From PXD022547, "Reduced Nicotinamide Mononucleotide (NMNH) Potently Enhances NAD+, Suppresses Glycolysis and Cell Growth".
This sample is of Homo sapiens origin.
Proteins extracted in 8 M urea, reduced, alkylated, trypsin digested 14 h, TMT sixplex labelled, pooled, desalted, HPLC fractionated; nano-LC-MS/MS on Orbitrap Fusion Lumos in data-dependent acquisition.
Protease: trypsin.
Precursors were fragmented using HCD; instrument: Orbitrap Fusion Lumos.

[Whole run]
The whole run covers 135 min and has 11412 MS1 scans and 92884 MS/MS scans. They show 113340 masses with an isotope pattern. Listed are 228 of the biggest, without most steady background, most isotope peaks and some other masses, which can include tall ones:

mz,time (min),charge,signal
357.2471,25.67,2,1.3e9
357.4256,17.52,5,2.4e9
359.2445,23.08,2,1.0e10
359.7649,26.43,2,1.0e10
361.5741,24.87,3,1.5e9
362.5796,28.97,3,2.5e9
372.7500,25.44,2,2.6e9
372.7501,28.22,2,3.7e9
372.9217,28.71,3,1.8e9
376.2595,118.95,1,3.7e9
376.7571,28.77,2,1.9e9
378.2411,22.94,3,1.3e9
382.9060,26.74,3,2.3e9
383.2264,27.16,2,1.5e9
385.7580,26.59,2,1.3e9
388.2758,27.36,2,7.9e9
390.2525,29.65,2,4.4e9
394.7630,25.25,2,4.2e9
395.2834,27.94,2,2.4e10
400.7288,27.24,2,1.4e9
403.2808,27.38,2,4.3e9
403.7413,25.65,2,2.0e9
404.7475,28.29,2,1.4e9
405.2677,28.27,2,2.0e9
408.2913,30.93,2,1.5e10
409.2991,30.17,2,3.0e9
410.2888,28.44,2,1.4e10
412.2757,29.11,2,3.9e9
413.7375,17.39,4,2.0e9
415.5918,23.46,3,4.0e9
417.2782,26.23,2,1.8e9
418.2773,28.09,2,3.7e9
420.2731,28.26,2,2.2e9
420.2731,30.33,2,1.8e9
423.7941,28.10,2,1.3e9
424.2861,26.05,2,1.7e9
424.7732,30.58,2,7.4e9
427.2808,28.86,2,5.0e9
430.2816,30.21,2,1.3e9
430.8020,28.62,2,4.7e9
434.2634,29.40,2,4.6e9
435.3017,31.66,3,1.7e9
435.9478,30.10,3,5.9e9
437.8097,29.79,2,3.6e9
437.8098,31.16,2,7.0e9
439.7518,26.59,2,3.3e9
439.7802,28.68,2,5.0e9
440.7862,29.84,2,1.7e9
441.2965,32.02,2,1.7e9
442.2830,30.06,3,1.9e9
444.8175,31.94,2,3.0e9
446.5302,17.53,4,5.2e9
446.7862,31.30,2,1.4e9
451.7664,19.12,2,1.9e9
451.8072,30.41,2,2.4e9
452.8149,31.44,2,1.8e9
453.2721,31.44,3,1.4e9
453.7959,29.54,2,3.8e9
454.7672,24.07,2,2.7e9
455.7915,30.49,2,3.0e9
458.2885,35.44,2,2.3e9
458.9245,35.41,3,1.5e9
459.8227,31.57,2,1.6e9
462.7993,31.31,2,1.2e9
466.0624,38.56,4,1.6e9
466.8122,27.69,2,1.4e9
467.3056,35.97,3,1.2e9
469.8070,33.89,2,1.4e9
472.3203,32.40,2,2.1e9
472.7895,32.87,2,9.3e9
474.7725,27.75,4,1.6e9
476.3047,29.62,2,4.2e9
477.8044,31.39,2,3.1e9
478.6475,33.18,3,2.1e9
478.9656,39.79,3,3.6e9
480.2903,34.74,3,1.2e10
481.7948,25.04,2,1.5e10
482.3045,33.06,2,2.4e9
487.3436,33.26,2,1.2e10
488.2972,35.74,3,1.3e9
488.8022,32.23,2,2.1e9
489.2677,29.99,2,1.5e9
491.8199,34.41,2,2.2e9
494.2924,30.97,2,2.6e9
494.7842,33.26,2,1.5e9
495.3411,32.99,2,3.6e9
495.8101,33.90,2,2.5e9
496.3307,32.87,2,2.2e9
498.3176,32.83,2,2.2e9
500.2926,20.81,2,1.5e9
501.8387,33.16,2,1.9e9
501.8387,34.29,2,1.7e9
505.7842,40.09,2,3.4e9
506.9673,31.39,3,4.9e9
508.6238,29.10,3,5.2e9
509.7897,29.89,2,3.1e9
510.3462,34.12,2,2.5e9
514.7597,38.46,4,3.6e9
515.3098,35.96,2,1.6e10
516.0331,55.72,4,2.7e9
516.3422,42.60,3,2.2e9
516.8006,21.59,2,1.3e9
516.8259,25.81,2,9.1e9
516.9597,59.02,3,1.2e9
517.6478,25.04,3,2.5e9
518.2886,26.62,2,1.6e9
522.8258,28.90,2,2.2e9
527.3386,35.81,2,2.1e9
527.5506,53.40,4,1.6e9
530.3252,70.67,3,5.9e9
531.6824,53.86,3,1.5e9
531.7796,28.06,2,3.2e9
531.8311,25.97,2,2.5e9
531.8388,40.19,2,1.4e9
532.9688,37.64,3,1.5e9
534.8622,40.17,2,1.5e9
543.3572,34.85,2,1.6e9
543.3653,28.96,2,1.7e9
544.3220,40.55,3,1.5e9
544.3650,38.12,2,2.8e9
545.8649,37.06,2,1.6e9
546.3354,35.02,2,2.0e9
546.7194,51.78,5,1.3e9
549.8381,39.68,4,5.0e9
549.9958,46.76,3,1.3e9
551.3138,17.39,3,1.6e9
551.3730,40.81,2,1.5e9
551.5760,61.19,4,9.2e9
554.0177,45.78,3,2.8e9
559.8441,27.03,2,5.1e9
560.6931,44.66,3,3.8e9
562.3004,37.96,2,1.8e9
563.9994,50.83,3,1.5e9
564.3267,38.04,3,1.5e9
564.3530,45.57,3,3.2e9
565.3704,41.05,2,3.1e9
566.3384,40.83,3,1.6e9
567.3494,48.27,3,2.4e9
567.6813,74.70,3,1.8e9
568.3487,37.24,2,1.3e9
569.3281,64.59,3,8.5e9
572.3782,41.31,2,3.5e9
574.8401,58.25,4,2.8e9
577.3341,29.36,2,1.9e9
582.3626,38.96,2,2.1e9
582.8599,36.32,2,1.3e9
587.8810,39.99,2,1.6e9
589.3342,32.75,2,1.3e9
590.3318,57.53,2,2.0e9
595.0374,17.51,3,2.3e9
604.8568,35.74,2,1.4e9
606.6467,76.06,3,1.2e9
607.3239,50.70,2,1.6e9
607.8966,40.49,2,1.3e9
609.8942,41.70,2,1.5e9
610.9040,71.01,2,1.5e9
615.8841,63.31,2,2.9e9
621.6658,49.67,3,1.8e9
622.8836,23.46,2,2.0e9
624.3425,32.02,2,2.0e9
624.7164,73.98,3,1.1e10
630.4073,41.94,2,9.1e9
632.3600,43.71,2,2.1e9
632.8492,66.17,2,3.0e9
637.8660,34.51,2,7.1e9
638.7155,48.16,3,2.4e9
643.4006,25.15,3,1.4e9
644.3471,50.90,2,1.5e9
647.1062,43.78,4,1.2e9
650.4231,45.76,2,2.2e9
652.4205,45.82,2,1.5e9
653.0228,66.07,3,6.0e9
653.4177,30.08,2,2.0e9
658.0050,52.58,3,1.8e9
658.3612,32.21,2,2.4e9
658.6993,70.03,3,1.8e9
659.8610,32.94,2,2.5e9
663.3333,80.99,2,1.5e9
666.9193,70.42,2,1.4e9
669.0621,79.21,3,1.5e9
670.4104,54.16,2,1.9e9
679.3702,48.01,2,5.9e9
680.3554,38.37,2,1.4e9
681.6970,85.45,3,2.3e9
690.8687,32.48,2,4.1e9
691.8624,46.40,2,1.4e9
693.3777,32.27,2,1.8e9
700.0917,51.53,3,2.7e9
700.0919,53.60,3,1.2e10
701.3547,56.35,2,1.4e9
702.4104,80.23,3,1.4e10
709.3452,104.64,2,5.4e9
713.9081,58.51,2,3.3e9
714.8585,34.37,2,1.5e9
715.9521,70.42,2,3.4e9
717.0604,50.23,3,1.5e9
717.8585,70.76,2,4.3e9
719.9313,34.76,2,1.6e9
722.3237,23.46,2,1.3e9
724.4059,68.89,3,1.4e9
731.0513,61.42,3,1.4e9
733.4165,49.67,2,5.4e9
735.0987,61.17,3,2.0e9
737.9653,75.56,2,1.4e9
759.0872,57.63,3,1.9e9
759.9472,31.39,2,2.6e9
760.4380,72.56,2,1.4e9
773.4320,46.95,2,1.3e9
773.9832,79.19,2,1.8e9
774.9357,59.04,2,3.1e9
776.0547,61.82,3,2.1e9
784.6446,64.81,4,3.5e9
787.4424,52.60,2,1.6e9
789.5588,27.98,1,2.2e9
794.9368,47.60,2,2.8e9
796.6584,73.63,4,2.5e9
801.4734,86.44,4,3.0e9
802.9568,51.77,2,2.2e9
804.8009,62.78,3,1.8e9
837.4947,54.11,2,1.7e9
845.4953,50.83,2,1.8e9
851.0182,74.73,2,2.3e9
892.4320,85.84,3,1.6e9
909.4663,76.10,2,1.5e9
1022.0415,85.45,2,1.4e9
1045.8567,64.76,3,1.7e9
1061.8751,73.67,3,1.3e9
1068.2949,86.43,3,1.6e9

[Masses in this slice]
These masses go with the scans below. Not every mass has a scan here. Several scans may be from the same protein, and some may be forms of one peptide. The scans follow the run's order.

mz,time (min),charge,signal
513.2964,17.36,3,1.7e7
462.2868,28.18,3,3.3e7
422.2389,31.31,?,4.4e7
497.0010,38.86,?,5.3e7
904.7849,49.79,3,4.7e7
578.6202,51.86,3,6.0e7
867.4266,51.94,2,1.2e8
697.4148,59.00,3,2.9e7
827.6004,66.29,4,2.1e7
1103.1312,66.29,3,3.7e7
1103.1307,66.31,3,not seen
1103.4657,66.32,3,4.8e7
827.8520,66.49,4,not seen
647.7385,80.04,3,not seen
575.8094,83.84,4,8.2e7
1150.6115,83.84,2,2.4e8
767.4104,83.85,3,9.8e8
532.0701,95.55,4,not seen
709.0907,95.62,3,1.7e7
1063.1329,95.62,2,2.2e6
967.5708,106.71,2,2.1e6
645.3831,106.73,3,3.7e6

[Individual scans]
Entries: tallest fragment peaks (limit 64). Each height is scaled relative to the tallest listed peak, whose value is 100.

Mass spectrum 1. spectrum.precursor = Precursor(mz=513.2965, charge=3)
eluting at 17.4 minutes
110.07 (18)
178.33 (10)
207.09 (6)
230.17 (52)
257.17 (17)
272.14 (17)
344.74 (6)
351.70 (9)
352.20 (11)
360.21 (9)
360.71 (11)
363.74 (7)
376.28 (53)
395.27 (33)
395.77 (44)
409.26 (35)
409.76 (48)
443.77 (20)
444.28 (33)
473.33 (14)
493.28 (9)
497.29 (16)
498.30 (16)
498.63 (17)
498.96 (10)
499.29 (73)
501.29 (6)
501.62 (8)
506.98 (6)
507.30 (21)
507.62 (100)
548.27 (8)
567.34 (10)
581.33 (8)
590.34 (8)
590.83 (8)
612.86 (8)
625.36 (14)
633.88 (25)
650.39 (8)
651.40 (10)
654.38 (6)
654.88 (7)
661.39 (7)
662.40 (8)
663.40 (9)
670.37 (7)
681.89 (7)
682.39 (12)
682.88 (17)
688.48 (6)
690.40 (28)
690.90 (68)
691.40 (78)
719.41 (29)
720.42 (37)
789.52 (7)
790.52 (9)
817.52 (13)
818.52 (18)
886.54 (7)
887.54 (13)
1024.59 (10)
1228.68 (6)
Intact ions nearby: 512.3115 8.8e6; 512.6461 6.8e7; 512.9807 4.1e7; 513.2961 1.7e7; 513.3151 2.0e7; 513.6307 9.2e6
Peak identities: -
ID: unknown

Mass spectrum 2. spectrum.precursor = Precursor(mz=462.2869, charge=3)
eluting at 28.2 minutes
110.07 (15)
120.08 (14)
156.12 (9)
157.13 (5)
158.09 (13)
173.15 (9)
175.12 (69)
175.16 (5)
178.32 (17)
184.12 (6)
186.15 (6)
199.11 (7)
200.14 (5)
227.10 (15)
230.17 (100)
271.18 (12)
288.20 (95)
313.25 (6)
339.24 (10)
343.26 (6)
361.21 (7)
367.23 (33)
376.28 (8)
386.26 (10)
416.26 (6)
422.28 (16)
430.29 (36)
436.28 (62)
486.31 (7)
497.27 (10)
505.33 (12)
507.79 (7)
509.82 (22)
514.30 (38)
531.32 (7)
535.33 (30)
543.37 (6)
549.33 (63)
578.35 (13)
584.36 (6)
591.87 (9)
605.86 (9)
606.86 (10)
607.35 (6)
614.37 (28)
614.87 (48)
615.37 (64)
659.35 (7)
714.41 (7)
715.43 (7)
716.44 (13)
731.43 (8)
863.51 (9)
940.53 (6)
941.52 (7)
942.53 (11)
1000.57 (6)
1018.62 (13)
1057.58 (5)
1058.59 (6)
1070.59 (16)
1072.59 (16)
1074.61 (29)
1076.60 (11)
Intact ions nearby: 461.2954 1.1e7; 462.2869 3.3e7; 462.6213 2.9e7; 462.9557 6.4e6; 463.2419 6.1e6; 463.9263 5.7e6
Peak identities:
- y1, 175.12
- y2, 288.20
- y6, 1018.62
- y6 2+, 509.82
- b1, 367.23
- b1 2+, 184.12
- b2, 514.30
- b3 2+, 436.28
- b5 2+, 549.33
- y1-NH3, 158.09
- y2-NH3, 271.18
- y4-NH3, 497.27
- a1, 339.24
- PE-CO internal, 199.11
- PE internal, 227.10
- FK[+229.1629] internal, 505.33
- K[+229.1629]PE internal, 584.36
- FK[+229.1629]PE internal, 731.43
- imm H, 110.07
- imm F, 120.08
- intact tag, 230.17
ID: [+229.1629]-HFK[+229.1629]PEIR - 99%
Source protein: Periodic tryptophan protein 2 homolog (PWP2, Q15269)

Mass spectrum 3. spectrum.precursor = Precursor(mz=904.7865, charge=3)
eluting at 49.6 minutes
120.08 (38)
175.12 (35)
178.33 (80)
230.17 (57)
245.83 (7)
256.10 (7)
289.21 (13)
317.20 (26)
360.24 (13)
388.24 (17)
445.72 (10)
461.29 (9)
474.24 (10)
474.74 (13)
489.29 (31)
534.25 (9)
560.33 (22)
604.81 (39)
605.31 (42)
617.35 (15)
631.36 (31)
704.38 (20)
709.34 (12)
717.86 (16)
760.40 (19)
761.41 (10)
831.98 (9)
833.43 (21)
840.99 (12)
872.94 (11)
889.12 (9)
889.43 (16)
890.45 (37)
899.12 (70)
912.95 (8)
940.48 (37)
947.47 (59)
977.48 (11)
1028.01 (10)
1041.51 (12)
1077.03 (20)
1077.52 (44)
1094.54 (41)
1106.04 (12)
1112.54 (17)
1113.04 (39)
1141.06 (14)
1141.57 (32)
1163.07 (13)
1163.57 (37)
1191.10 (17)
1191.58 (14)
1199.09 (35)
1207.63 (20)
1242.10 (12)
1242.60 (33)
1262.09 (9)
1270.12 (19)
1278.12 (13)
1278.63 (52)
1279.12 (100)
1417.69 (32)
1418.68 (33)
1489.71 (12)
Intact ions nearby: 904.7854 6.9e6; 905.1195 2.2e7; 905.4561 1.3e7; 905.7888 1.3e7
Peak identities:
- y1, 175.12
- y7, 631.36
- y8, 760.40
- y9, 889.43
- y11 2+, 604.81
- y13 2+, 717.86
- y18 2+, 940.48
- y21 2+, 1077.03
- y22 2+, 1112.54
- y23 2+, 1163.07
- b1, 317.20
- b2, 388.24
- b3, 489.29
- b4, 560.33
- b5, 617.35
- b6, 704.38
- b7, 833.43
- b8, 890.45
- b9, 947.47
- b10, 1094.54
- b11, 1207.63
- b18 2+, 1041.51
- b21 2+, 1141.06
- y11-NH3, 1191.58
- y13-NH3, 1417.69
- y13-NH3 2+, 709.34
- a1, 289.21
- a2, 360.24
- a3, 461.29
- parent-NH3 3+, 899.12
- imm F, 120.08
- intact tag, 230.17
- y11 2+ 13C, 605.31
- y21 2+ 13C, 1077.52
- y22 2+ 13C, 1113.04
- b21 2+ 13C, 1141.57
- y13-NH3 13C, 1418.68
ID: [+229.1629]-SATAGSEGGFLAPEYREEGAAVASR - 99%
Source protein: Fibrillin-2 (FBN2, P35556)

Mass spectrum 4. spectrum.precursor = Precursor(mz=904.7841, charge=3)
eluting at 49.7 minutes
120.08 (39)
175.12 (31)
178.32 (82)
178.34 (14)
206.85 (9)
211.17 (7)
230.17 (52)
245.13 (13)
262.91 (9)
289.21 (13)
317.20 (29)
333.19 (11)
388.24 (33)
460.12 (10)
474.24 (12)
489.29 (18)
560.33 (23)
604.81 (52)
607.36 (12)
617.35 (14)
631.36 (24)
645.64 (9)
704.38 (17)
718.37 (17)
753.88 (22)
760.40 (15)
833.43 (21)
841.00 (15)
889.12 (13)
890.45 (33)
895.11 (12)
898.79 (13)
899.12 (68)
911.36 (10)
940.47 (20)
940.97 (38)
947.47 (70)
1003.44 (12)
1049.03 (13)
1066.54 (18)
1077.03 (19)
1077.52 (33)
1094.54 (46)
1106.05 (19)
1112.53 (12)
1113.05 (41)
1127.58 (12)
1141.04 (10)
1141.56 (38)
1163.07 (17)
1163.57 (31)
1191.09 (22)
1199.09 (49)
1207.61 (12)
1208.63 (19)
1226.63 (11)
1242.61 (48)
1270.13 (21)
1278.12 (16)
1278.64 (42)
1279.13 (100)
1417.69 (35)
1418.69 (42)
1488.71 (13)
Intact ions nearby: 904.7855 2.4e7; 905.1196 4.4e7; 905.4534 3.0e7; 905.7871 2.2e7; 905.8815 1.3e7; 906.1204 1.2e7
The same precursor as scan 3 and at about the same time. Recurring here: scan 3's y1, y7, y8, y11 2+, y18 2+, y21 2+, y22 2+ and y23 2+.
Peak identities:
- y1, 175.12
- y3, 333.19
- y7, 631.36
- y8, 760.40
- y11 2+, 604.81
- y18 2+, 940.47
- y21 2+, 1077.03
- y22 2+, 1112.53
- y23 2+, 1163.07
- b1, 317.20
- b2, 388.24
- b3, 489.29
- b4, 560.33
- b5, 617.35
- b6, 704.38
- b7, 833.43
- b8, 890.45
- b9, 947.47
- b10, 1094.54
- b11, 1207.61
- b12, 1278.64
- b21 2+, 1141.04
- y2-NH3, 245.13
- y13-NH3, 1417.69
- y14-NH3, 1488.71
- a1, 289.21
- parent-H2O 3+, 898.79
- parent-NH3 3+, 899.12
- imm F, 120.08
- intact tag, 230.17
- y18 2+ 13C, 940.97
- y21 2+ 13C, 1077.52
- y23 2+ 13C, 1163.57
- y13-NH3 13C, 1418.69
ID: [+229.1629]-SATAGSEGGFLAPEYREEGAAVASR - 99%
Source protein: Fibrillin-2 (FBN2, P35556)

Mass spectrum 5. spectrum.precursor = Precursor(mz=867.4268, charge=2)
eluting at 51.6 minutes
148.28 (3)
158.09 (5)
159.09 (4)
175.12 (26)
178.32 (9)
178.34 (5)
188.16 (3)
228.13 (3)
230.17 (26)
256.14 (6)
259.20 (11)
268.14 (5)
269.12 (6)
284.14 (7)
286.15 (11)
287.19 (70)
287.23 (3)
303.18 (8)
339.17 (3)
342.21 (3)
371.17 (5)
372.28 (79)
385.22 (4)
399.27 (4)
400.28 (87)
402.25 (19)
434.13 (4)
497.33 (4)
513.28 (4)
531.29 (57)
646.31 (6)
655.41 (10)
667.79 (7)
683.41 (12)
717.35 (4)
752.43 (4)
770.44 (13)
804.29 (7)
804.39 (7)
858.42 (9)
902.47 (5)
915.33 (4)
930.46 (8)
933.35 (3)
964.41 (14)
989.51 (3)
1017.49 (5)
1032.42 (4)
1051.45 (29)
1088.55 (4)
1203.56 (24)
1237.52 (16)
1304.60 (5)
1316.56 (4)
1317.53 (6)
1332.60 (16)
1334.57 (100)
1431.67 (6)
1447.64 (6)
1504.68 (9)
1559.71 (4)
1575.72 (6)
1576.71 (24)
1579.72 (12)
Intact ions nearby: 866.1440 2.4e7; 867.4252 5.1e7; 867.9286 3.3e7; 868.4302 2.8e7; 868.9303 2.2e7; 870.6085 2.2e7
Peak identities:
- y1, 175.12
- y2, 303.18
- y3, 402.25
- y4, 531.29
- y5, 646.31
- y6, 717.35
- y7, 804.39
- y8, 964.41
- y9, 1051.45
- y10, 1237.52
- y11, 1334.57
- y11 2+, 667.79
- y12, 1447.64
- b1, 287.19
- b2, 400.28
- b3, 497.33
- b4, 683.41
- b5, 770.44
- b6, 930.46
- b7, 1017.49
- b8, 1088.55
- b9, 1203.56
- b10, 1332.60
- b11, 1431.67
- b12, 1559.71
- y1-NH3, 158.09
- y2-NH3, 286.15
- y3-NH3, 385.22
- y4-H2O, 513.28
- y11-H2O, 1316.56
- y11-NH3, 1317.53
- b5-H2O, 752.43
- a1, 259.20
- a2, 372.28
- a4, 655.41
- a6, 902.47
- a7, 989.51
- parent-H2O 2+, 858.42
- VQ internal, 228.13
- PW-CO internal, 256.14
- PW internal, 284.14
- PWS internal, 371.17
- C[+57.0215]SAD internal, 434.13
- imm W, 159.09
- intact tag, 230.17
ID: [+229.1629]-GLPWSC[+57.0215]SADEVQR - 99%
Source protein: Heterogeneous nuclear ribonucleoprotein H (HNRNPH1, P31943)

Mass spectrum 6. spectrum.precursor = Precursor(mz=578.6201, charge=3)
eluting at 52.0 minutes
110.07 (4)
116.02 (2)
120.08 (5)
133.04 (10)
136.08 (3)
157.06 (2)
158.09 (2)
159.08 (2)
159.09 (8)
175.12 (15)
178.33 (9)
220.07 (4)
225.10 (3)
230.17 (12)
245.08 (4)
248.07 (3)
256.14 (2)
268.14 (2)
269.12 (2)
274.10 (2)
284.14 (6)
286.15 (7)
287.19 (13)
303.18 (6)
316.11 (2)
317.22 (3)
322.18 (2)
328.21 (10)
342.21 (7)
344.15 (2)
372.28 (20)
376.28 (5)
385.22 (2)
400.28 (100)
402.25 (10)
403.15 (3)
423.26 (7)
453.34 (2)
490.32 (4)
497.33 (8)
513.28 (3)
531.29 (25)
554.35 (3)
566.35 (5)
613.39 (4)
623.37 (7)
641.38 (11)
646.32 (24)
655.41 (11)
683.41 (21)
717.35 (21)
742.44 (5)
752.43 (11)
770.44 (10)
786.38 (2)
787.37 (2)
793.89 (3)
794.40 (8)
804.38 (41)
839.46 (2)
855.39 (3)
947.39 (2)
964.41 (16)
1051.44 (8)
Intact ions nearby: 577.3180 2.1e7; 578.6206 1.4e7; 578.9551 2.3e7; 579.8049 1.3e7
The same neutral mass as scan 5, in a different charge state and at about the same time. Shared peaks include that scan's y2, y3, y4, y5, y6, y7, y8 and y9.
Peak identities:
- y1, 175.12
- y2, 303.18
- y3, 402.25
- y4, 531.29
- y5, 646.32
- y6, 717.35
- y7, 804.38
- y8, 964.41
- y9, 1051.44
- b1, 287.19
- b2, 400.28
- b3, 497.33
- b4, 683.41
- b5, 770.44
- y1-NH3, 158.09
- y2-NH3, 286.15
- y3-NH3, 385.22
- y4-H2O, 513.28
- y7-H2O, 786.38
- y8-NH3, 947.39
- b5-H2O, 752.43
- a2, 372.28
- a4, 655.41
- a5, 742.44
- SA internal, 159.08
- SC[+57.0215]-CO internal, 220.07
- DE internal, 245.08
- SC[+57.0215] internal, 248.07
- PW-CO internal, 256.14
- SAD internal, 274.10
- PW internal, 284.14
- ADE internal, 316.11
- DEV internal, 344.15
- SADE internal, 403.15
- imm C(cam), 133.04
- imm W, 159.09
- intact tag, 230.17
ID: [+229.1629]-GLPWSC[+57.0215]SADEVQR - 99%
Source protein: Heterogeneous nuclear ribonucleoprotein H (HNRNPH1, P31943)

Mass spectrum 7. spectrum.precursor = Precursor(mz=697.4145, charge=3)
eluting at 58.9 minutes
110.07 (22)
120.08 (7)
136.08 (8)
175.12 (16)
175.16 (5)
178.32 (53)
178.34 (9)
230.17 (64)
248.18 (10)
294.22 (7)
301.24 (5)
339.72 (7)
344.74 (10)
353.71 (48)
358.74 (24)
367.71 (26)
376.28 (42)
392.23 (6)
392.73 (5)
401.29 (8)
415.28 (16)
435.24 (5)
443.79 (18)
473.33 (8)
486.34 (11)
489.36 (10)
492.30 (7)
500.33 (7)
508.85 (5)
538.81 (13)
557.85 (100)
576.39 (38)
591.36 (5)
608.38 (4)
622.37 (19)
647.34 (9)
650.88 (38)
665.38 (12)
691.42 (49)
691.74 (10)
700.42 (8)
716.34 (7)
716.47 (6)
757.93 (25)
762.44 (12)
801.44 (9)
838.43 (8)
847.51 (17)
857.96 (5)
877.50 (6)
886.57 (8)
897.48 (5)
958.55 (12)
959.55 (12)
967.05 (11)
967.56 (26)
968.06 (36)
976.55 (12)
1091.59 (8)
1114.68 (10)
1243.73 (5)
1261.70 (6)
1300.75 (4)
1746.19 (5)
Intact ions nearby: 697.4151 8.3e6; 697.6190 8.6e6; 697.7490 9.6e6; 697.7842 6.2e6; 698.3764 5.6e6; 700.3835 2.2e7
Peak identities:
- y1, 376.28
- y2, 489.36
- y3, 576.39
- y4, 691.42
- y6, 847.51
- y7, 976.55
- y8, 1091.59
- b1 2+, 294.22
- b2, 716.47
- b2 2+, 358.74
- b3 2+, 415.28
- b4, 886.57
- b4 2+, 443.79
- b5 2+, 500.33
- b6, 1114.68
- b6 2+, 557.85
- b7, 1243.73
- b7 2+, 622.37
- b8, 1300.75
- b8 2+, 650.88
- b9 2+, 700.42
- b10 2+, 757.93
- b11 2+, 801.44
- y7-H2O, 958.55
- parent-NH3 3+, 691.74
- intact tag, 230.17
- y7-H2O 13C, 959.55
ID: [+229.1629]-K[+229.1629]ELGLDEGVDSLK[+229.1629] - 99%
Source protein: DnaJ homolog subfamily C member 9 (DNAJC9, Q8WXX5)

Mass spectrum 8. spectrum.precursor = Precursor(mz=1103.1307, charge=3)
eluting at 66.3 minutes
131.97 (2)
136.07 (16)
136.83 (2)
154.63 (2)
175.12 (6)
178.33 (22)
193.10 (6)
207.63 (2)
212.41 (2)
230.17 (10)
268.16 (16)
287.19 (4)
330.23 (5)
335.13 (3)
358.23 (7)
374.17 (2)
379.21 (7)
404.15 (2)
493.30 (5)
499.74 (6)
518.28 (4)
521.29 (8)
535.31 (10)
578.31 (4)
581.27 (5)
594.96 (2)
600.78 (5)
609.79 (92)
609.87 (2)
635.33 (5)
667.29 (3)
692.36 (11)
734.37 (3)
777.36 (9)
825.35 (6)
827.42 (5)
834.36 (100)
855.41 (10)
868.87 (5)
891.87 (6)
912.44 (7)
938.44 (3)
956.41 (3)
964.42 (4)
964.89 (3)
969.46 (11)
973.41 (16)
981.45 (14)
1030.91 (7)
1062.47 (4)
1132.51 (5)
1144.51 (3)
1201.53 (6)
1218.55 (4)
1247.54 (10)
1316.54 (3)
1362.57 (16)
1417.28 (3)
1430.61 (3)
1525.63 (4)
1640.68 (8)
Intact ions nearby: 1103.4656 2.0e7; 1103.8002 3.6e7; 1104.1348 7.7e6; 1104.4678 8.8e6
Peak identities:
- y1, 175.12
- y3, 379.21
- y4, 535.31
- y4 2+, 268.16
- y9 2+, 499.74
- y10 2+, 581.27
- y11, 1218.55
- y11 2+, 609.79
- y12 2+, 667.29
- y15 2+, 834.36
- y16 2+, 891.87
- y17 2+, 973.41
- y18 2+, 1030.91
- b1, 287.19
- b2, 358.23
- b3, 521.29
- b4, 578.31
- b5, 635.33
- b6, 692.36
- b7, 855.41
- b8, 912.44
- b9, 969.46
- b10, 1132.51
- b11, 1247.54
- b12, 1362.57
- b13, 1525.63
- b14, 1640.68
- y4-NH3, 518.28
- y7-NH3, 777.36
- y9-NH3, 981.45
- y10-NH3, 1144.51
- y11-NH3, 1201.53
- y11-H2O 2+, 600.78
- y13-NH3, 1430.61
- y15-H2O 2+, 825.35
- y17-NH3 2+, 964.89
- a2, 330.23
- a3, 493.30
- a7, 827.42
- GYN internal, 335.13
- imm Y, 136.07
- intact tag, 230.17
ID: [+229.1629]-GAYGGGYGGYDDYN[+0.9840]GYNDGYGFGSDRFGR - 99%
Source protein: Heterogeneous nuclear ribonucleoprotein H (HNRNPH1, P31943)

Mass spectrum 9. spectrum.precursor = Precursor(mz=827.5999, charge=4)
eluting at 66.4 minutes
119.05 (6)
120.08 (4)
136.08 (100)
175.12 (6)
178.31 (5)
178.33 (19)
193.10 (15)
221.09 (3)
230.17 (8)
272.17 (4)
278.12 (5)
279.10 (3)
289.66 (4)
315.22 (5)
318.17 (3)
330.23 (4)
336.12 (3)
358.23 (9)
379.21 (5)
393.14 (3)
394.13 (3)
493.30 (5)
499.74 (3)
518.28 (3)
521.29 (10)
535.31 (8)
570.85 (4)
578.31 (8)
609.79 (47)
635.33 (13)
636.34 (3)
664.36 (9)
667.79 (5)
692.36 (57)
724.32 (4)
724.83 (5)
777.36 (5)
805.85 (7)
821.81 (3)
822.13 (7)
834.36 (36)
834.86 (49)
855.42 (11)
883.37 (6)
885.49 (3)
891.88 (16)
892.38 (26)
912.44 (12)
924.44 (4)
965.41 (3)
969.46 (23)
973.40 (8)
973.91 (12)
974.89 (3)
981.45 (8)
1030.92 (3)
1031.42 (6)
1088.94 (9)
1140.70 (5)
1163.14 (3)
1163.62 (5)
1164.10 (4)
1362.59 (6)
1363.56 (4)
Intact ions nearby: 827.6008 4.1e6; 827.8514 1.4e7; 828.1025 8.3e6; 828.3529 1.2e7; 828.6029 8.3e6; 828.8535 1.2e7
Same neutral mass as scan 8, at another charge and at about the same time. The peaks in common include that scan's y3, y4, y9 2+, y11 2+, y15 2+, y16 2+, y17 2+ and y18 2+.
Peak identities:
- y1, 175.12
- y3, 379.21
- y4, 535.31
- y9 2+, 499.74
- y11 2+, 609.79
- y13 2+, 724.32
- y14 2+, 805.85
- y15 2+, 834.36
- y16 2+, 891.88
- y17 2+, 973.40
- y18 2+, 1030.92
- b2, 358.23
- b3, 521.29
- b4, 578.31
- b5, 635.33
- b6, 692.36
- b7, 855.42
- b8, 912.44
- b9, 969.46
- b12, 1362.59
- y4-NH3, 518.28
- y7-NH3, 777.36
- y8-NH3, 924.44
- y9-NH3, 981.45
- y16-NH3 2+, 883.37
- a2, 330.23
- a3, 493.30
- a6, 664.36
- YG-CO internal, 193.10
- YG internal, 221.09
- YN internal, 278.12
- YD internal, 279.10
- GYD internal, 336.12
- YND internal, 393.14
- YDD internal, 394.13
- imm F, 120.08
- imm Y, 136.08
- intact tag, 230.17
- y13 2+ 13C, 724.83
- y15 2+ 13C, 834.86
- y16 2+ 13C, 892.38
- y17 2+ 13C, 973.91
- y18 2+ 13C, 1031.42
ID: [+229.1629]-GAYGGGYGGYDDYN[+0.9840]GYNDGYGFGSDRFGR - 90%
Source protein: Heterogeneous nuclear ribonucleoprotein H (HNRNPH1, P31943)

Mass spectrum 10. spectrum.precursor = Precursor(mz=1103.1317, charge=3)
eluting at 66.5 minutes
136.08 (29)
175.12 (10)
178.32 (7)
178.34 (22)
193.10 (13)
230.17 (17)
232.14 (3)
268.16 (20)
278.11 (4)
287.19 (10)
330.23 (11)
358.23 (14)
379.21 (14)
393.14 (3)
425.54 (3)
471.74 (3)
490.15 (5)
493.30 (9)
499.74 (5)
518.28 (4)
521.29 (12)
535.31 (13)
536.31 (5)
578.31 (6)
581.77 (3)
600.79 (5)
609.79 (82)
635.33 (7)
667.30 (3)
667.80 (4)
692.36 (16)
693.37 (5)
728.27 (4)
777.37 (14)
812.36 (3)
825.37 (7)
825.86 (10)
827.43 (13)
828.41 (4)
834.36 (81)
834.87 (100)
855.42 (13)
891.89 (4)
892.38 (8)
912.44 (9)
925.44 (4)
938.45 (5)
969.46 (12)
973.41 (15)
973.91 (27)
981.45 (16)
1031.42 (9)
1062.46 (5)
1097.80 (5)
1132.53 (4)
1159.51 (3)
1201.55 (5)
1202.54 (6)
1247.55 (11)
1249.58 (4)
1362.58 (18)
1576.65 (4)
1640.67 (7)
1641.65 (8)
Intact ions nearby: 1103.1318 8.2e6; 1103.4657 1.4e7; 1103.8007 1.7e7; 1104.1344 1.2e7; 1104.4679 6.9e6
The same neutral mass as scan 9, in a different charge state and at about the same time. The peaks in common include that scan's b12, y1, y3, y4, y9 2+, y11 2+, y15 2+ and y17 2+.
Peak identities:
- y1, 175.12
- y2, 232.14
- y3, 379.21
- y4, 535.31
- y4 2+, 268.16
- y9 2+, 499.74
- y11 2+, 609.79
- y12 2+, 667.30
- y15 2+, 834.36
- y17 2+, 973.41
- b1, 287.19
- b2, 358.23
- b3, 521.29
- b4, 578.31
- b5, 635.33
- b6, 692.36
- b7, 855.42
- b8, 912.44
- b9, 969.46
- b10, 1132.53
- b11, 1247.55
- b12, 1362.58
- b14, 1640.67
- y4-NH3, 518.28
- y7-NH3, 777.37
- y9-NH3, 981.45
- y11-NH3, 1201.55
- y11-H2O 2+, 600.79
- y15-H2O 2+, 825.37
- a2, 330.23
- a3, 493.30
- a7, 827.43
- YN internal, 278.11
- YND internal, 393.14
- imm Y, 136.08
- intact tag, 230.17
- y12 2+ 13C, 667.80
- y15-H2O 2+ 13C, 825.86
- y15 2+ 13C, 834.87
- y17 2+ 13C, 973.91
ID: [+229.1629]-GAYGGGYGGYDDYN[+0.9840]GYNDGYGFGSDRFGR - 90%
Source protein: Heterogeneous nuclear ribonucleoprotein H (HNRNPH1, P31943)

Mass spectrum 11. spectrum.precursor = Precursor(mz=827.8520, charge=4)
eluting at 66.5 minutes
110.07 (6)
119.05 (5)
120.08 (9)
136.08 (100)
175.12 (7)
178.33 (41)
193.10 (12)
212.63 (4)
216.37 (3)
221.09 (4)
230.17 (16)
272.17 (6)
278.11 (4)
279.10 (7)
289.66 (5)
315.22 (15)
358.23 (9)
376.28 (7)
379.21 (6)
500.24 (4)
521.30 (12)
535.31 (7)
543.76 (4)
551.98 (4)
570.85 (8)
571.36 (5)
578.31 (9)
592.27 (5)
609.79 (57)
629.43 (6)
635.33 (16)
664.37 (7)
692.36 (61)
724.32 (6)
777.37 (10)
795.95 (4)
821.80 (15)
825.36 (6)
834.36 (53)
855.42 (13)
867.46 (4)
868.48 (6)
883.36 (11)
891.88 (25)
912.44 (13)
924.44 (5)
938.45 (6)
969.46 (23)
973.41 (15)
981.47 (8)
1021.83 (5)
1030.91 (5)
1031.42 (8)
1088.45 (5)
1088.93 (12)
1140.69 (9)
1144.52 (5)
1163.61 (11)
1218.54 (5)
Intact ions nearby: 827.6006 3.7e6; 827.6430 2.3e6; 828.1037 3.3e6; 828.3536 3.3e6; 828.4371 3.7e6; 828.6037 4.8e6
Peak identities:
- y1, 175.12
- y3, 379.21
- y4, 535.31
- y11 2+, 609.79
- y13 2+, 724.32
- y15 2+, 834.36
- y16 2+, 891.88
- y17 2+, 973.41
- b2, 358.23
- b3, 521.30
- b4, 578.31
- b5, 635.33
- b6, 692.36
- b7, 855.42
- b8, 912.44
- b9, 969.46
- y7-NH3, 777.37
- y8-NH3, 924.44
- y10-NH3, 1144.52
- y15-H2O 2+, 825.36
- y16-NH3 2+, 883.36
- YG-CO internal, 193.10
- YG internal, 221.09
- YN internal, 278.11
- YD internal, 279.10
- imm F, 120.08
- imm Y, 136.08
- intact tag, 230.17
ID: [+229.1629]-GAYGGGYGGYDDYN[+0.9840]GYNDGYGFGSDRFGR via the M+1 peak - 90%
Source protein: Heterogeneous nuclear ribonucleoprotein H (HNRNPH1, P31943)

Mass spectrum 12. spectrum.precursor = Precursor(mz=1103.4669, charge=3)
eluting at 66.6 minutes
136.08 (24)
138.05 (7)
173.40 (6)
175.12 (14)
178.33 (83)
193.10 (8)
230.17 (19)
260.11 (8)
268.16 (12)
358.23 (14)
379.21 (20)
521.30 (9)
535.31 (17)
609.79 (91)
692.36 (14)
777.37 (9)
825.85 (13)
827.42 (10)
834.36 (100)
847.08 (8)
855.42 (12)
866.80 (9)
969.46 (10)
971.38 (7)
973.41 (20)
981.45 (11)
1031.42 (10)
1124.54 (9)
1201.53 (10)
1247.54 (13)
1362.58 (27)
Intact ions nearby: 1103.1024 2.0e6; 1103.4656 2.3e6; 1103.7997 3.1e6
Peak identities:
- y1, 175.12
- y3, 379.21
- y4, 535.31
- y4 2+, 268.16
- y11 2+, 609.79
- y15 2+, 834.36
- y17 2+, 973.41
- b2, 358.23
- b3, 521.30
- b6, 692.36
- b7, 855.42
- b9, 969.46
- b11, 1247.54
- b12, 1362.58
- y7-NH3, 777.37
- y9-NH3, 981.45
- y11-NH3, 1201.53
- y15-NH3 2+, 825.85
- imm Y, 136.08
- intact tag, 230.17
ID: [+229.1629]-GAYGGGYGGYDDYN[+0.9840]GYNDGYGFGSDRFGR via the M+1 peak - 90%
Source protein: Heterogeneous nuclear ribonucleoprotein H (HNRNPH1, P31943)

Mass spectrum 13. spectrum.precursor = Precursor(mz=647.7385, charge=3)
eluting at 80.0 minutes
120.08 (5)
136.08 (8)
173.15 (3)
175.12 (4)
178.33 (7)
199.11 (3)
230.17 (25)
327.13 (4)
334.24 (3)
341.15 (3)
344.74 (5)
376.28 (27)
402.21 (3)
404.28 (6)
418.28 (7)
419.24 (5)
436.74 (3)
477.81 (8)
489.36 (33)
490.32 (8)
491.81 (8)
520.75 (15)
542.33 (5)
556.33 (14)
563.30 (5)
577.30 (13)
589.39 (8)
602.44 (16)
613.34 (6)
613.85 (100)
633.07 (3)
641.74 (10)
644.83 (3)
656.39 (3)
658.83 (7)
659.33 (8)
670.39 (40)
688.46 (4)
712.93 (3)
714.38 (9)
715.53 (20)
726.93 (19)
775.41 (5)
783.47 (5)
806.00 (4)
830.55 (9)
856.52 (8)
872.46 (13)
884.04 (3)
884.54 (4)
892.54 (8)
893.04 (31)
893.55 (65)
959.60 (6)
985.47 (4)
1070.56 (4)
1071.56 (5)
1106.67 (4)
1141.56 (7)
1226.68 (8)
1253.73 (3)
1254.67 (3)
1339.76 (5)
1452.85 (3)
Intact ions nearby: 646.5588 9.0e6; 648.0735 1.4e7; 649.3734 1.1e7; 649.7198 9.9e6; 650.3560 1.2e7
Peak identities:
- y1, 376.28
- y2, 489.36
- y3, 602.44
- y4, 715.53
- y5, 830.55
- y6, 959.60
- y7, 1106.67
- y8, 1253.73
- y9 2+, 806.00
- b2 2+, 344.74
- b3 2+, 418.28
- b4 2+, 491.81
- b5 2+, 556.33
- b6, 1226.68
- b6 2+, 613.85
- b7, 1339.76
- b7 2+, 670.39
- b8, 1452.85
- b8 2+, 726.93
- b9 2+, 783.47
- parent-H2O 3+, 641.74
- imm F, 120.08
- intact tag, 230.17
ID: [+229.1629]-TK[+229.1629]FFEDLILK[+229.1629] - 99%
Source protein: ATPase family AAA domain-containing protein 2 (ATAD2, Q6PL18)

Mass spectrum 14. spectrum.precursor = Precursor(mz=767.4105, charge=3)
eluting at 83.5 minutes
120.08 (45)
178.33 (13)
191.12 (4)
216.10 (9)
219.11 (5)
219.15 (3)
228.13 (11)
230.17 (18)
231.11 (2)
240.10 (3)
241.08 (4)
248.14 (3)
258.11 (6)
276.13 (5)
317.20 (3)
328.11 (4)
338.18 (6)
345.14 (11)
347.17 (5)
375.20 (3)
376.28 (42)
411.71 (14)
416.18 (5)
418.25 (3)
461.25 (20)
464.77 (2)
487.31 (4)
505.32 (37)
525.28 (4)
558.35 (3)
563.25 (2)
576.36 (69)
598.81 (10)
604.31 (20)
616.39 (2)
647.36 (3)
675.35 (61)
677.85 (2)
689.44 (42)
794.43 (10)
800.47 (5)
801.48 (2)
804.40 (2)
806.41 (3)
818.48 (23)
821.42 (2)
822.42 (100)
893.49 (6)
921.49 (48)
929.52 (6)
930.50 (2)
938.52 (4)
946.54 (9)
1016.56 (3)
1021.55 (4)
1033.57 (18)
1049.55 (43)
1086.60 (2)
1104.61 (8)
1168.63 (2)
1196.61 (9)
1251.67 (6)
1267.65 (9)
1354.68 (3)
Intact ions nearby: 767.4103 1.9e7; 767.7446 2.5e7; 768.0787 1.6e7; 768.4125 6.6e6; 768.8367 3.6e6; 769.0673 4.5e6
Peak identities:
- y1, 376.28
- y2, 505.32
- y3, 576.36
- y4, 689.44
- y5, 818.48
- y6, 946.54
- y7, 1033.57
- y8, 1104.61
- y9, 1251.67
- b1, 317.20
- b2, 418.25
- b4, 604.31
- b5, 675.35
- b6, 822.42
- b7, 921.49
- b8, 1049.55
- b9, 1196.61
- b10, 1267.65
- b11, 1354.68
- y2-H2O, 487.31
- y3-H2O, 558.35
- y5-H2O, 800.47
- y6-NH3, 929.52
- y6-H2O 2+, 464.77
- y8-H2O, 1086.60
- a5, 647.36
- a6, 794.43
- a7, 893.49
- a8, 1021.55
- a9, 1168.63
- AF-CO internal, 191.12
- SQ internal, 216.10
- AF internal, 219.11
- VQ internal, 228.13
- QE-H2O internal, 240.10
- QF-CO internal, 248.14
- QE internal, 258.11
- QF internal, 276.13
- SQE internal, 345.14
- QFA internal, 347.17
- FVQ internal, 375.20
- imm F, 120.08
- intact tag, 230.17
ID: [+229.1629]-STGEAFVQFASQEIAEK[+229.1629] - 99%
Source protein: Heterogeneous nuclear ribonucleoprotein H (HNRNPH1, P31943) (or a close relative)

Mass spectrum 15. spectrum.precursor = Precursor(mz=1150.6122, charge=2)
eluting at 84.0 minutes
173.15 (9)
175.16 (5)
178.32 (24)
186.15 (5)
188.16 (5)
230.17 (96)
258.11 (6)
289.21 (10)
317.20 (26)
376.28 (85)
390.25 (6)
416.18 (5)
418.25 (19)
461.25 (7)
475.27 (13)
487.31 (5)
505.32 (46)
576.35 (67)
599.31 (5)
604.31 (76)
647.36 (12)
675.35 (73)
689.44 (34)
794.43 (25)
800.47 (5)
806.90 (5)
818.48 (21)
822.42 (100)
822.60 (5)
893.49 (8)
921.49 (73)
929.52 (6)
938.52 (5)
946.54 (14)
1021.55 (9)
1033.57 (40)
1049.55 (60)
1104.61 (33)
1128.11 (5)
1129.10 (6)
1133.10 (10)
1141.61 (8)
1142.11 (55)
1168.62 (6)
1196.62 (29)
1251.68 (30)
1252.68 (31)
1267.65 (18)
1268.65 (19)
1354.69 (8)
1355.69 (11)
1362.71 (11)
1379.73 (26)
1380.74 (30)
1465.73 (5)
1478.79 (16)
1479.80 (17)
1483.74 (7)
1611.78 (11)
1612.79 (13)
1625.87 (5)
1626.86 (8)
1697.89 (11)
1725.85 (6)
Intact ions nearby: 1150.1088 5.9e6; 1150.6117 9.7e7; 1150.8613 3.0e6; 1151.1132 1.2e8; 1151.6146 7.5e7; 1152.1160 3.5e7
The same neutral mass as scan 14, in a different charge state. The peaks in common include that scan's y2, y3, y4, y5, y6, y7, y8 and y9.
Peak identities:
- y1, 376.28
- y2, 505.32
- y3, 576.35
- y4, 689.44
- y5, 818.48
- y6, 946.54
- y7, 1033.57
- y8, 1104.61
- y9, 1251.68
- y10, 1379.73
- y11, 1478.79
- y12, 1625.87
- b1, 317.20
- b2, 418.25
- b3, 475.27
- b4, 604.31
- b5, 675.35
- b6, 822.42
- b7, 921.49
- b8, 1049.55
- b9, 1196.62
- b10, 1267.65
- b11, 1354.69
- b13, 1611.78
- y2-H2O, 487.31
- y5-H2O, 800.47
- y6-NH3, 929.52
- y10-NH3, 1362.71
- b12-NH3, 1465.73
- a1, 289.21
- a2, 390.25
- a5, 647.36
- a6, 794.43
- a7, 893.49
- a8, 1021.55
- a9, 1168.62
- parent-H2O 2+, 1141.61
- parent-NH3 2+, 1142.11
- QE internal, 258.11
- intact tag, 230.17
- y9 13C, 1252.68
- b10 13C, 1268.65
- b11 13C, 1355.69
- y10 13C, 1380.74
- y11 13C, 1479.80
- y12 13C, 1626.86
ID: [+229.1629]-STGEAFVQFASQEIAEK[+229.1629] - 99%
Source protein: Heterogeneous nuclear ribonucleoprotein H (HNRNPH1, P31943) (or a close relative)

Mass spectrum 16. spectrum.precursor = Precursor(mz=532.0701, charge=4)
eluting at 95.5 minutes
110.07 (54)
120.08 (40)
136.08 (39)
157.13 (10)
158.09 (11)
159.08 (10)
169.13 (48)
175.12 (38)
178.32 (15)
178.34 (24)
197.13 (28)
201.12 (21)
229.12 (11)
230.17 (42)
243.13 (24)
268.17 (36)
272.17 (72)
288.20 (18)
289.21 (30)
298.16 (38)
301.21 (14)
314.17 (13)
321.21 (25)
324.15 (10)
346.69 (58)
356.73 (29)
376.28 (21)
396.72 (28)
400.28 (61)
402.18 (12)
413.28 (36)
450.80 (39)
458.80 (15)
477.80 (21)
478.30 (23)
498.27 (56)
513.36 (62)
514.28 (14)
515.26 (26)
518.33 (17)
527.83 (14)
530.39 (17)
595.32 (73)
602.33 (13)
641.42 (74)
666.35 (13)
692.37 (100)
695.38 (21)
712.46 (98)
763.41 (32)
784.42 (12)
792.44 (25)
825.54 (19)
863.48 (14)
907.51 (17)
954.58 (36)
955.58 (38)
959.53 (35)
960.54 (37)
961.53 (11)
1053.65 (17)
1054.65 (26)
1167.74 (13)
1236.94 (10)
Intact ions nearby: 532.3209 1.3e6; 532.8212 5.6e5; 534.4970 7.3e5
Peak identities:
- y1, 175.12
- y2, 272.17
- y4, 498.27
- y5, 595.32
- y5 2+, 298.16
- y6, 692.37
- y6 2+, 346.69
- y7, 763.41
- y9, 959.53
- b1, 301.21
- b2, 400.28
- b3, 513.36
- b4, 641.42
- b5, 712.46
- b6, 825.54
- b7, 954.58
- b8, 1053.65
- y1-NH3, 158.09
- PV-CO internal, 169.13
- PV internal, 197.13
- EV-CO internal, 201.12
- EV internal, 229.12
- LE internal, 243.13
- PVA internal, 268.17
- ALE internal, 314.17
- PPE internal, 324.15
- intact tag, 230.17
- b7 13C, 955.58
- y9 13C, 960.54
ID: [+229.1629]-AVLQALEVLPVAPPPEPR - 99%
Source protein: ATPase family AAA domain-containing protein 2 (ATAD2, Q6PL18)

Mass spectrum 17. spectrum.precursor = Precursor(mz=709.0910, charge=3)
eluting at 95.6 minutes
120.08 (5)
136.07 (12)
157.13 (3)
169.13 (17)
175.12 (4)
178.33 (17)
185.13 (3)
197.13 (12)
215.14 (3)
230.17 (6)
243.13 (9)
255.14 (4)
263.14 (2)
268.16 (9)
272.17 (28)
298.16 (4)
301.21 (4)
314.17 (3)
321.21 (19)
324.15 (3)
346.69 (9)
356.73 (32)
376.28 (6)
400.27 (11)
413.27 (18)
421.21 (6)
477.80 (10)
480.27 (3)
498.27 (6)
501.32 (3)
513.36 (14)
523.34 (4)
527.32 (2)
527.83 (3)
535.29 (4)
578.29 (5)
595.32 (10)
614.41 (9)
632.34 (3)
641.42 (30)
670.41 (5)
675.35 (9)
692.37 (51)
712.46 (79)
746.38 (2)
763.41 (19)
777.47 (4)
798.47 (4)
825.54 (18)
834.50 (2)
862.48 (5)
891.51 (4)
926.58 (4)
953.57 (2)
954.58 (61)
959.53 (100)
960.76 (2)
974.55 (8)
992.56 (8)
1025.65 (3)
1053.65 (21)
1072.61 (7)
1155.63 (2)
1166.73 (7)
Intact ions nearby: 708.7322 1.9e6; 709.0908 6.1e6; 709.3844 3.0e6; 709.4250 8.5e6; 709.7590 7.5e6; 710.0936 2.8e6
Same neutral mass as scan 16, in a different charge state and at about the same time. Shared peaks include that scan's y2, y4, y5, y5 2+, y6, y6 2+, y7 and y9.
Peak identities:
- y1, 175.12
- y2, 272.17
- y4, 498.27
- y5, 595.32
- y5 2+, 298.16
- y6, 692.37
- y6 2+, 346.69
- y7, 763.41
- y8, 862.48
- y9, 959.53
- y9 2+, 480.27
- y10, 1072.61
- b1, 301.21
- b2, 400.27
- b3, 513.36
- b4, 641.42
- b5, 712.46
- b6, 825.54
- b7, 954.58
- b8, 1053.65
- b9, 1166.73
- y2-NH3, 255.14
- y5-NH3, 578.29
- y6-NH3, 675.35
- y7-NH3, 746.38
- a7, 926.58
- a8, 1025.65
- AL-CO internal, 157.13
- PV-CO internal, 169.13
- AL internal, 185.13
- PV internal, 197.13
- LE-CO internal, 215.14
- LE internal, 243.13
- PVA internal, 268.16
- ALE internal, 314.17
- PPE internal, 324.15
- PPPE internal, 421.21
- intact tag, 230.17
ID: [+229.1629]-AVLQALEVLPVAPPPEPR - 99%
Source protein: ATPase family AAA domain-containing protein 2 (ATAD2, Q6PL18)

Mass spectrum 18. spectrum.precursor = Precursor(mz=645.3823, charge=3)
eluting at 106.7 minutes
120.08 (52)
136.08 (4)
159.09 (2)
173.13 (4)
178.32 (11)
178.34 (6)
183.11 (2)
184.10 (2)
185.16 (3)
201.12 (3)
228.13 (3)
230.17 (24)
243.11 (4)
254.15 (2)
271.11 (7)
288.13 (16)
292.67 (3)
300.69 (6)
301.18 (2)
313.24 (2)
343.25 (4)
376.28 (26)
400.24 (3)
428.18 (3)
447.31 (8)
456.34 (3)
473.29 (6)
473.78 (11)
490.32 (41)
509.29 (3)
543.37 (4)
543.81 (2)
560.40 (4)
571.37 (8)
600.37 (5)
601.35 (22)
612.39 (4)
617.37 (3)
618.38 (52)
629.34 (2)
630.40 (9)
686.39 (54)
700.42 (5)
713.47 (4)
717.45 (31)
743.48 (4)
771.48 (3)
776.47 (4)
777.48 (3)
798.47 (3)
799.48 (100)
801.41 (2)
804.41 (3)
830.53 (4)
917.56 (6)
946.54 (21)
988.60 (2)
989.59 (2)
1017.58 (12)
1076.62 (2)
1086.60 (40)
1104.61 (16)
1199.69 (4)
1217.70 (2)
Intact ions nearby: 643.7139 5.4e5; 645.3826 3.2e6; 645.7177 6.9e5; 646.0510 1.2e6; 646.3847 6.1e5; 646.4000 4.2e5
Peak identities:
- y1, 376.28
- y2, 490.32
- y3, 618.38
- y4, 717.45
- y5, 830.53
- y6, 917.56
- y7, 988.60
- b1, 343.25
- b2, 456.34
- b3, 571.37
- b4, 686.39
- b5, 799.48
- b6, 946.54
- b7, 1017.58
- b8, 1104.61
- b9, 1217.70
- y2-NH3, 473.29
- y3-H2O, 600.37
- y3-NH3, 601.35
- y3-NH3 2+, 301.18
- y4-NH3, 700.42
- b8-H2O, 1086.60
- b9-H2O, 1199.69
- a3, 543.37
- a5, 771.48
- a7, 989.59
- a8, 1076.62
- SL-CO internal, 173.13
- SL-H2O internal, 183.11
- SL internal, 201.12
- VQ internal, 228.13
- imm F, 120.08
- intact tag, 230.17
ID: [+229.1629]-ILDDIFASLVQNK[+229.1629] - 99%
Source protein: Lysine-specific demethylase 3A (KDM3A, Q9Y4C1)

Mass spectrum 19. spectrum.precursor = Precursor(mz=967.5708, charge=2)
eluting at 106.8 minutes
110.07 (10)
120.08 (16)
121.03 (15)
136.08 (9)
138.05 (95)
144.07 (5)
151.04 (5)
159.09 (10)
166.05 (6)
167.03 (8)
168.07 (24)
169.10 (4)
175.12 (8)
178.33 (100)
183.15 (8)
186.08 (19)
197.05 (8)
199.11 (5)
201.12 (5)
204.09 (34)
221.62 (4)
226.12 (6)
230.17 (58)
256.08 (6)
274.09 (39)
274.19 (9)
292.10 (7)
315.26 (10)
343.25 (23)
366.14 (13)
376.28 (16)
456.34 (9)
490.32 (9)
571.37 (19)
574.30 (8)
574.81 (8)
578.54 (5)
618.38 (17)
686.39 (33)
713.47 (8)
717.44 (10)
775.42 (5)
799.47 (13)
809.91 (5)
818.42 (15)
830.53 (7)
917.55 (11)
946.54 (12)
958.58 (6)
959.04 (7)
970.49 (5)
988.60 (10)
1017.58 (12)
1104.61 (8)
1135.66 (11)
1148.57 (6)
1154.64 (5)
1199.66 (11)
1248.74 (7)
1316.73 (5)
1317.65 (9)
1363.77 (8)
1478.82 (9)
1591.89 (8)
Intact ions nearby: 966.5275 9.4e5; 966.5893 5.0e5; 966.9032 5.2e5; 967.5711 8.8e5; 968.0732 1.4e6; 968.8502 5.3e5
The same neutral mass as scan 18, at another charge and at about the same time. Recurring here: scan 18's b8, y1, y2, y3, y4, y5, y6 and y7.
Peak identities:
- y1, 376.28
- y2, 490.32
- y3, 618.38
- y4, 717.44
- y5, 830.53
- y6, 917.55
- y7, 988.60
- y8, 1135.66
- y9, 1248.74
- y10, 1363.77
- y11, 1478.82
- y12, 1591.89
- b1, 343.25
- b2, 456.34
- b3, 571.37
- b4, 686.39
- b5, 799.47
- b6, 946.54
- b7, 1017.58
- b8, 1104.61
- a1, 315.26
- parent-NH3 2+, 959.04
- imm F, 120.08
- intact tag, 230.17
ID: [+229.1629]-ILDDIFASLVQNK[+229.1629] - 99%
Source protein: Lysine-specific demethylase 3A (KDM3A, Q9Y4C1)

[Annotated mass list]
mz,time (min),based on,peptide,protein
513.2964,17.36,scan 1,no label,-
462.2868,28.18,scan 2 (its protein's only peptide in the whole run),[+229.1629]-HFK[+229.1629]PEIR,PWP2 (rests on one peptide)
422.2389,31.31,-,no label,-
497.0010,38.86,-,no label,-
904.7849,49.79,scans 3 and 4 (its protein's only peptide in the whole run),[+229.1629]-SATAGSEGGFLAPEYREEGAAVASR,FBN2 (rests on one peptide)
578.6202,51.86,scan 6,[+229.1629]-GLPWSC[+57.0215]SADEVQR,HNRNPH1
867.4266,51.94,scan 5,[+229.1629]-GLPWSC[+57.0215]SADEVQR,HNRNPH1
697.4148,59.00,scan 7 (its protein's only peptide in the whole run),[+229.1629]-K[+229.1629]ELGLDEGVDSLK[+229.1629],DNAJC9 (rests on one peptide)
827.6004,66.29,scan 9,[+229.1629]-GAYGGGYGGYDDYN[+0.9840]GYNDGYGFGSDRFGR,HNRNPH1
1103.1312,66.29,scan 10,[+229.1629]-GAYGGGYGGYDDYN[+0.9840]GYNDGYGFGSDRFGR,HNRNPH1
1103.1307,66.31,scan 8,[+229.1629]-GAYGGGYGGYDDYN[+0.9840]GYNDGYGFGSDRFGR,HNRNPH1
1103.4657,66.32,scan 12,[+229.1629]-GAYGGGYGGYDDYN[+0.9840]GYNDGYGFGSDRFGR via the M+1 peak,HNRNPH1
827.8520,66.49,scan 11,[+229.1629]-GAYGGGYGGYDDYN[+0.9840]GYNDGYGFGSDRFGR via the M+1 peak,HNRNPH1
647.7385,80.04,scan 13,[+229.1629]-TK[+229.1629]FFEDLILK[+229.1629],ATAD2
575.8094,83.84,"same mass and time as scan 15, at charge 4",[+229.1629]-STGEAFVQFASQEIAEK[+229.1629],HNRNPH1 (or a close relative)
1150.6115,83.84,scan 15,[+229.1629]-STGEAFVQFASQEIAEK[+229.1629],HNRNPH1 (or a close relative)
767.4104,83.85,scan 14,[+229.1629]-STGEAFVQFASQEIAEK[+229.1629],HNRNPH1 (or a close relative)
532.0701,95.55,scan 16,[+229.1629]-AVLQALEVLPVAPPPEPR,ATAD2
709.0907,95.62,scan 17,[+229.1629]-AVLQALEVLPVAPPPEPR,ATAD2
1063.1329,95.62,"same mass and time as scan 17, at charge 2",[+229.1629]-AVLQALEVLPVAPPPEPR,ATAD2
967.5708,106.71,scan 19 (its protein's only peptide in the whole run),[+229.1629]-ILDDIFASLVQNK[+229.1629],KDM3A (rests on one peptide)
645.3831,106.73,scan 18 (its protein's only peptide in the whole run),[+229.1629]-ILDDIFASLVQNK[+229.1629],KDM3A (rests on one peptide)

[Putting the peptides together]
- Scans 5, 6, 8, 9, 10, 11, 12, 14 and 15: 3 peptides of Heterogeneous nuclear ribonucleoprotein H (HNRNPH1, P31943). These scans cover residues 17-29, 151-167 and 234-262 of its 449 residues. 1 of the peptides could also come from a close relative.
- Scans 13, 16 and 17: 2 peptides of ATPase family AAA domain-containing protein 2 (ATAD2, Q6PL18). These scans cover residues 930-939 and 951-968 of its 1390 residues.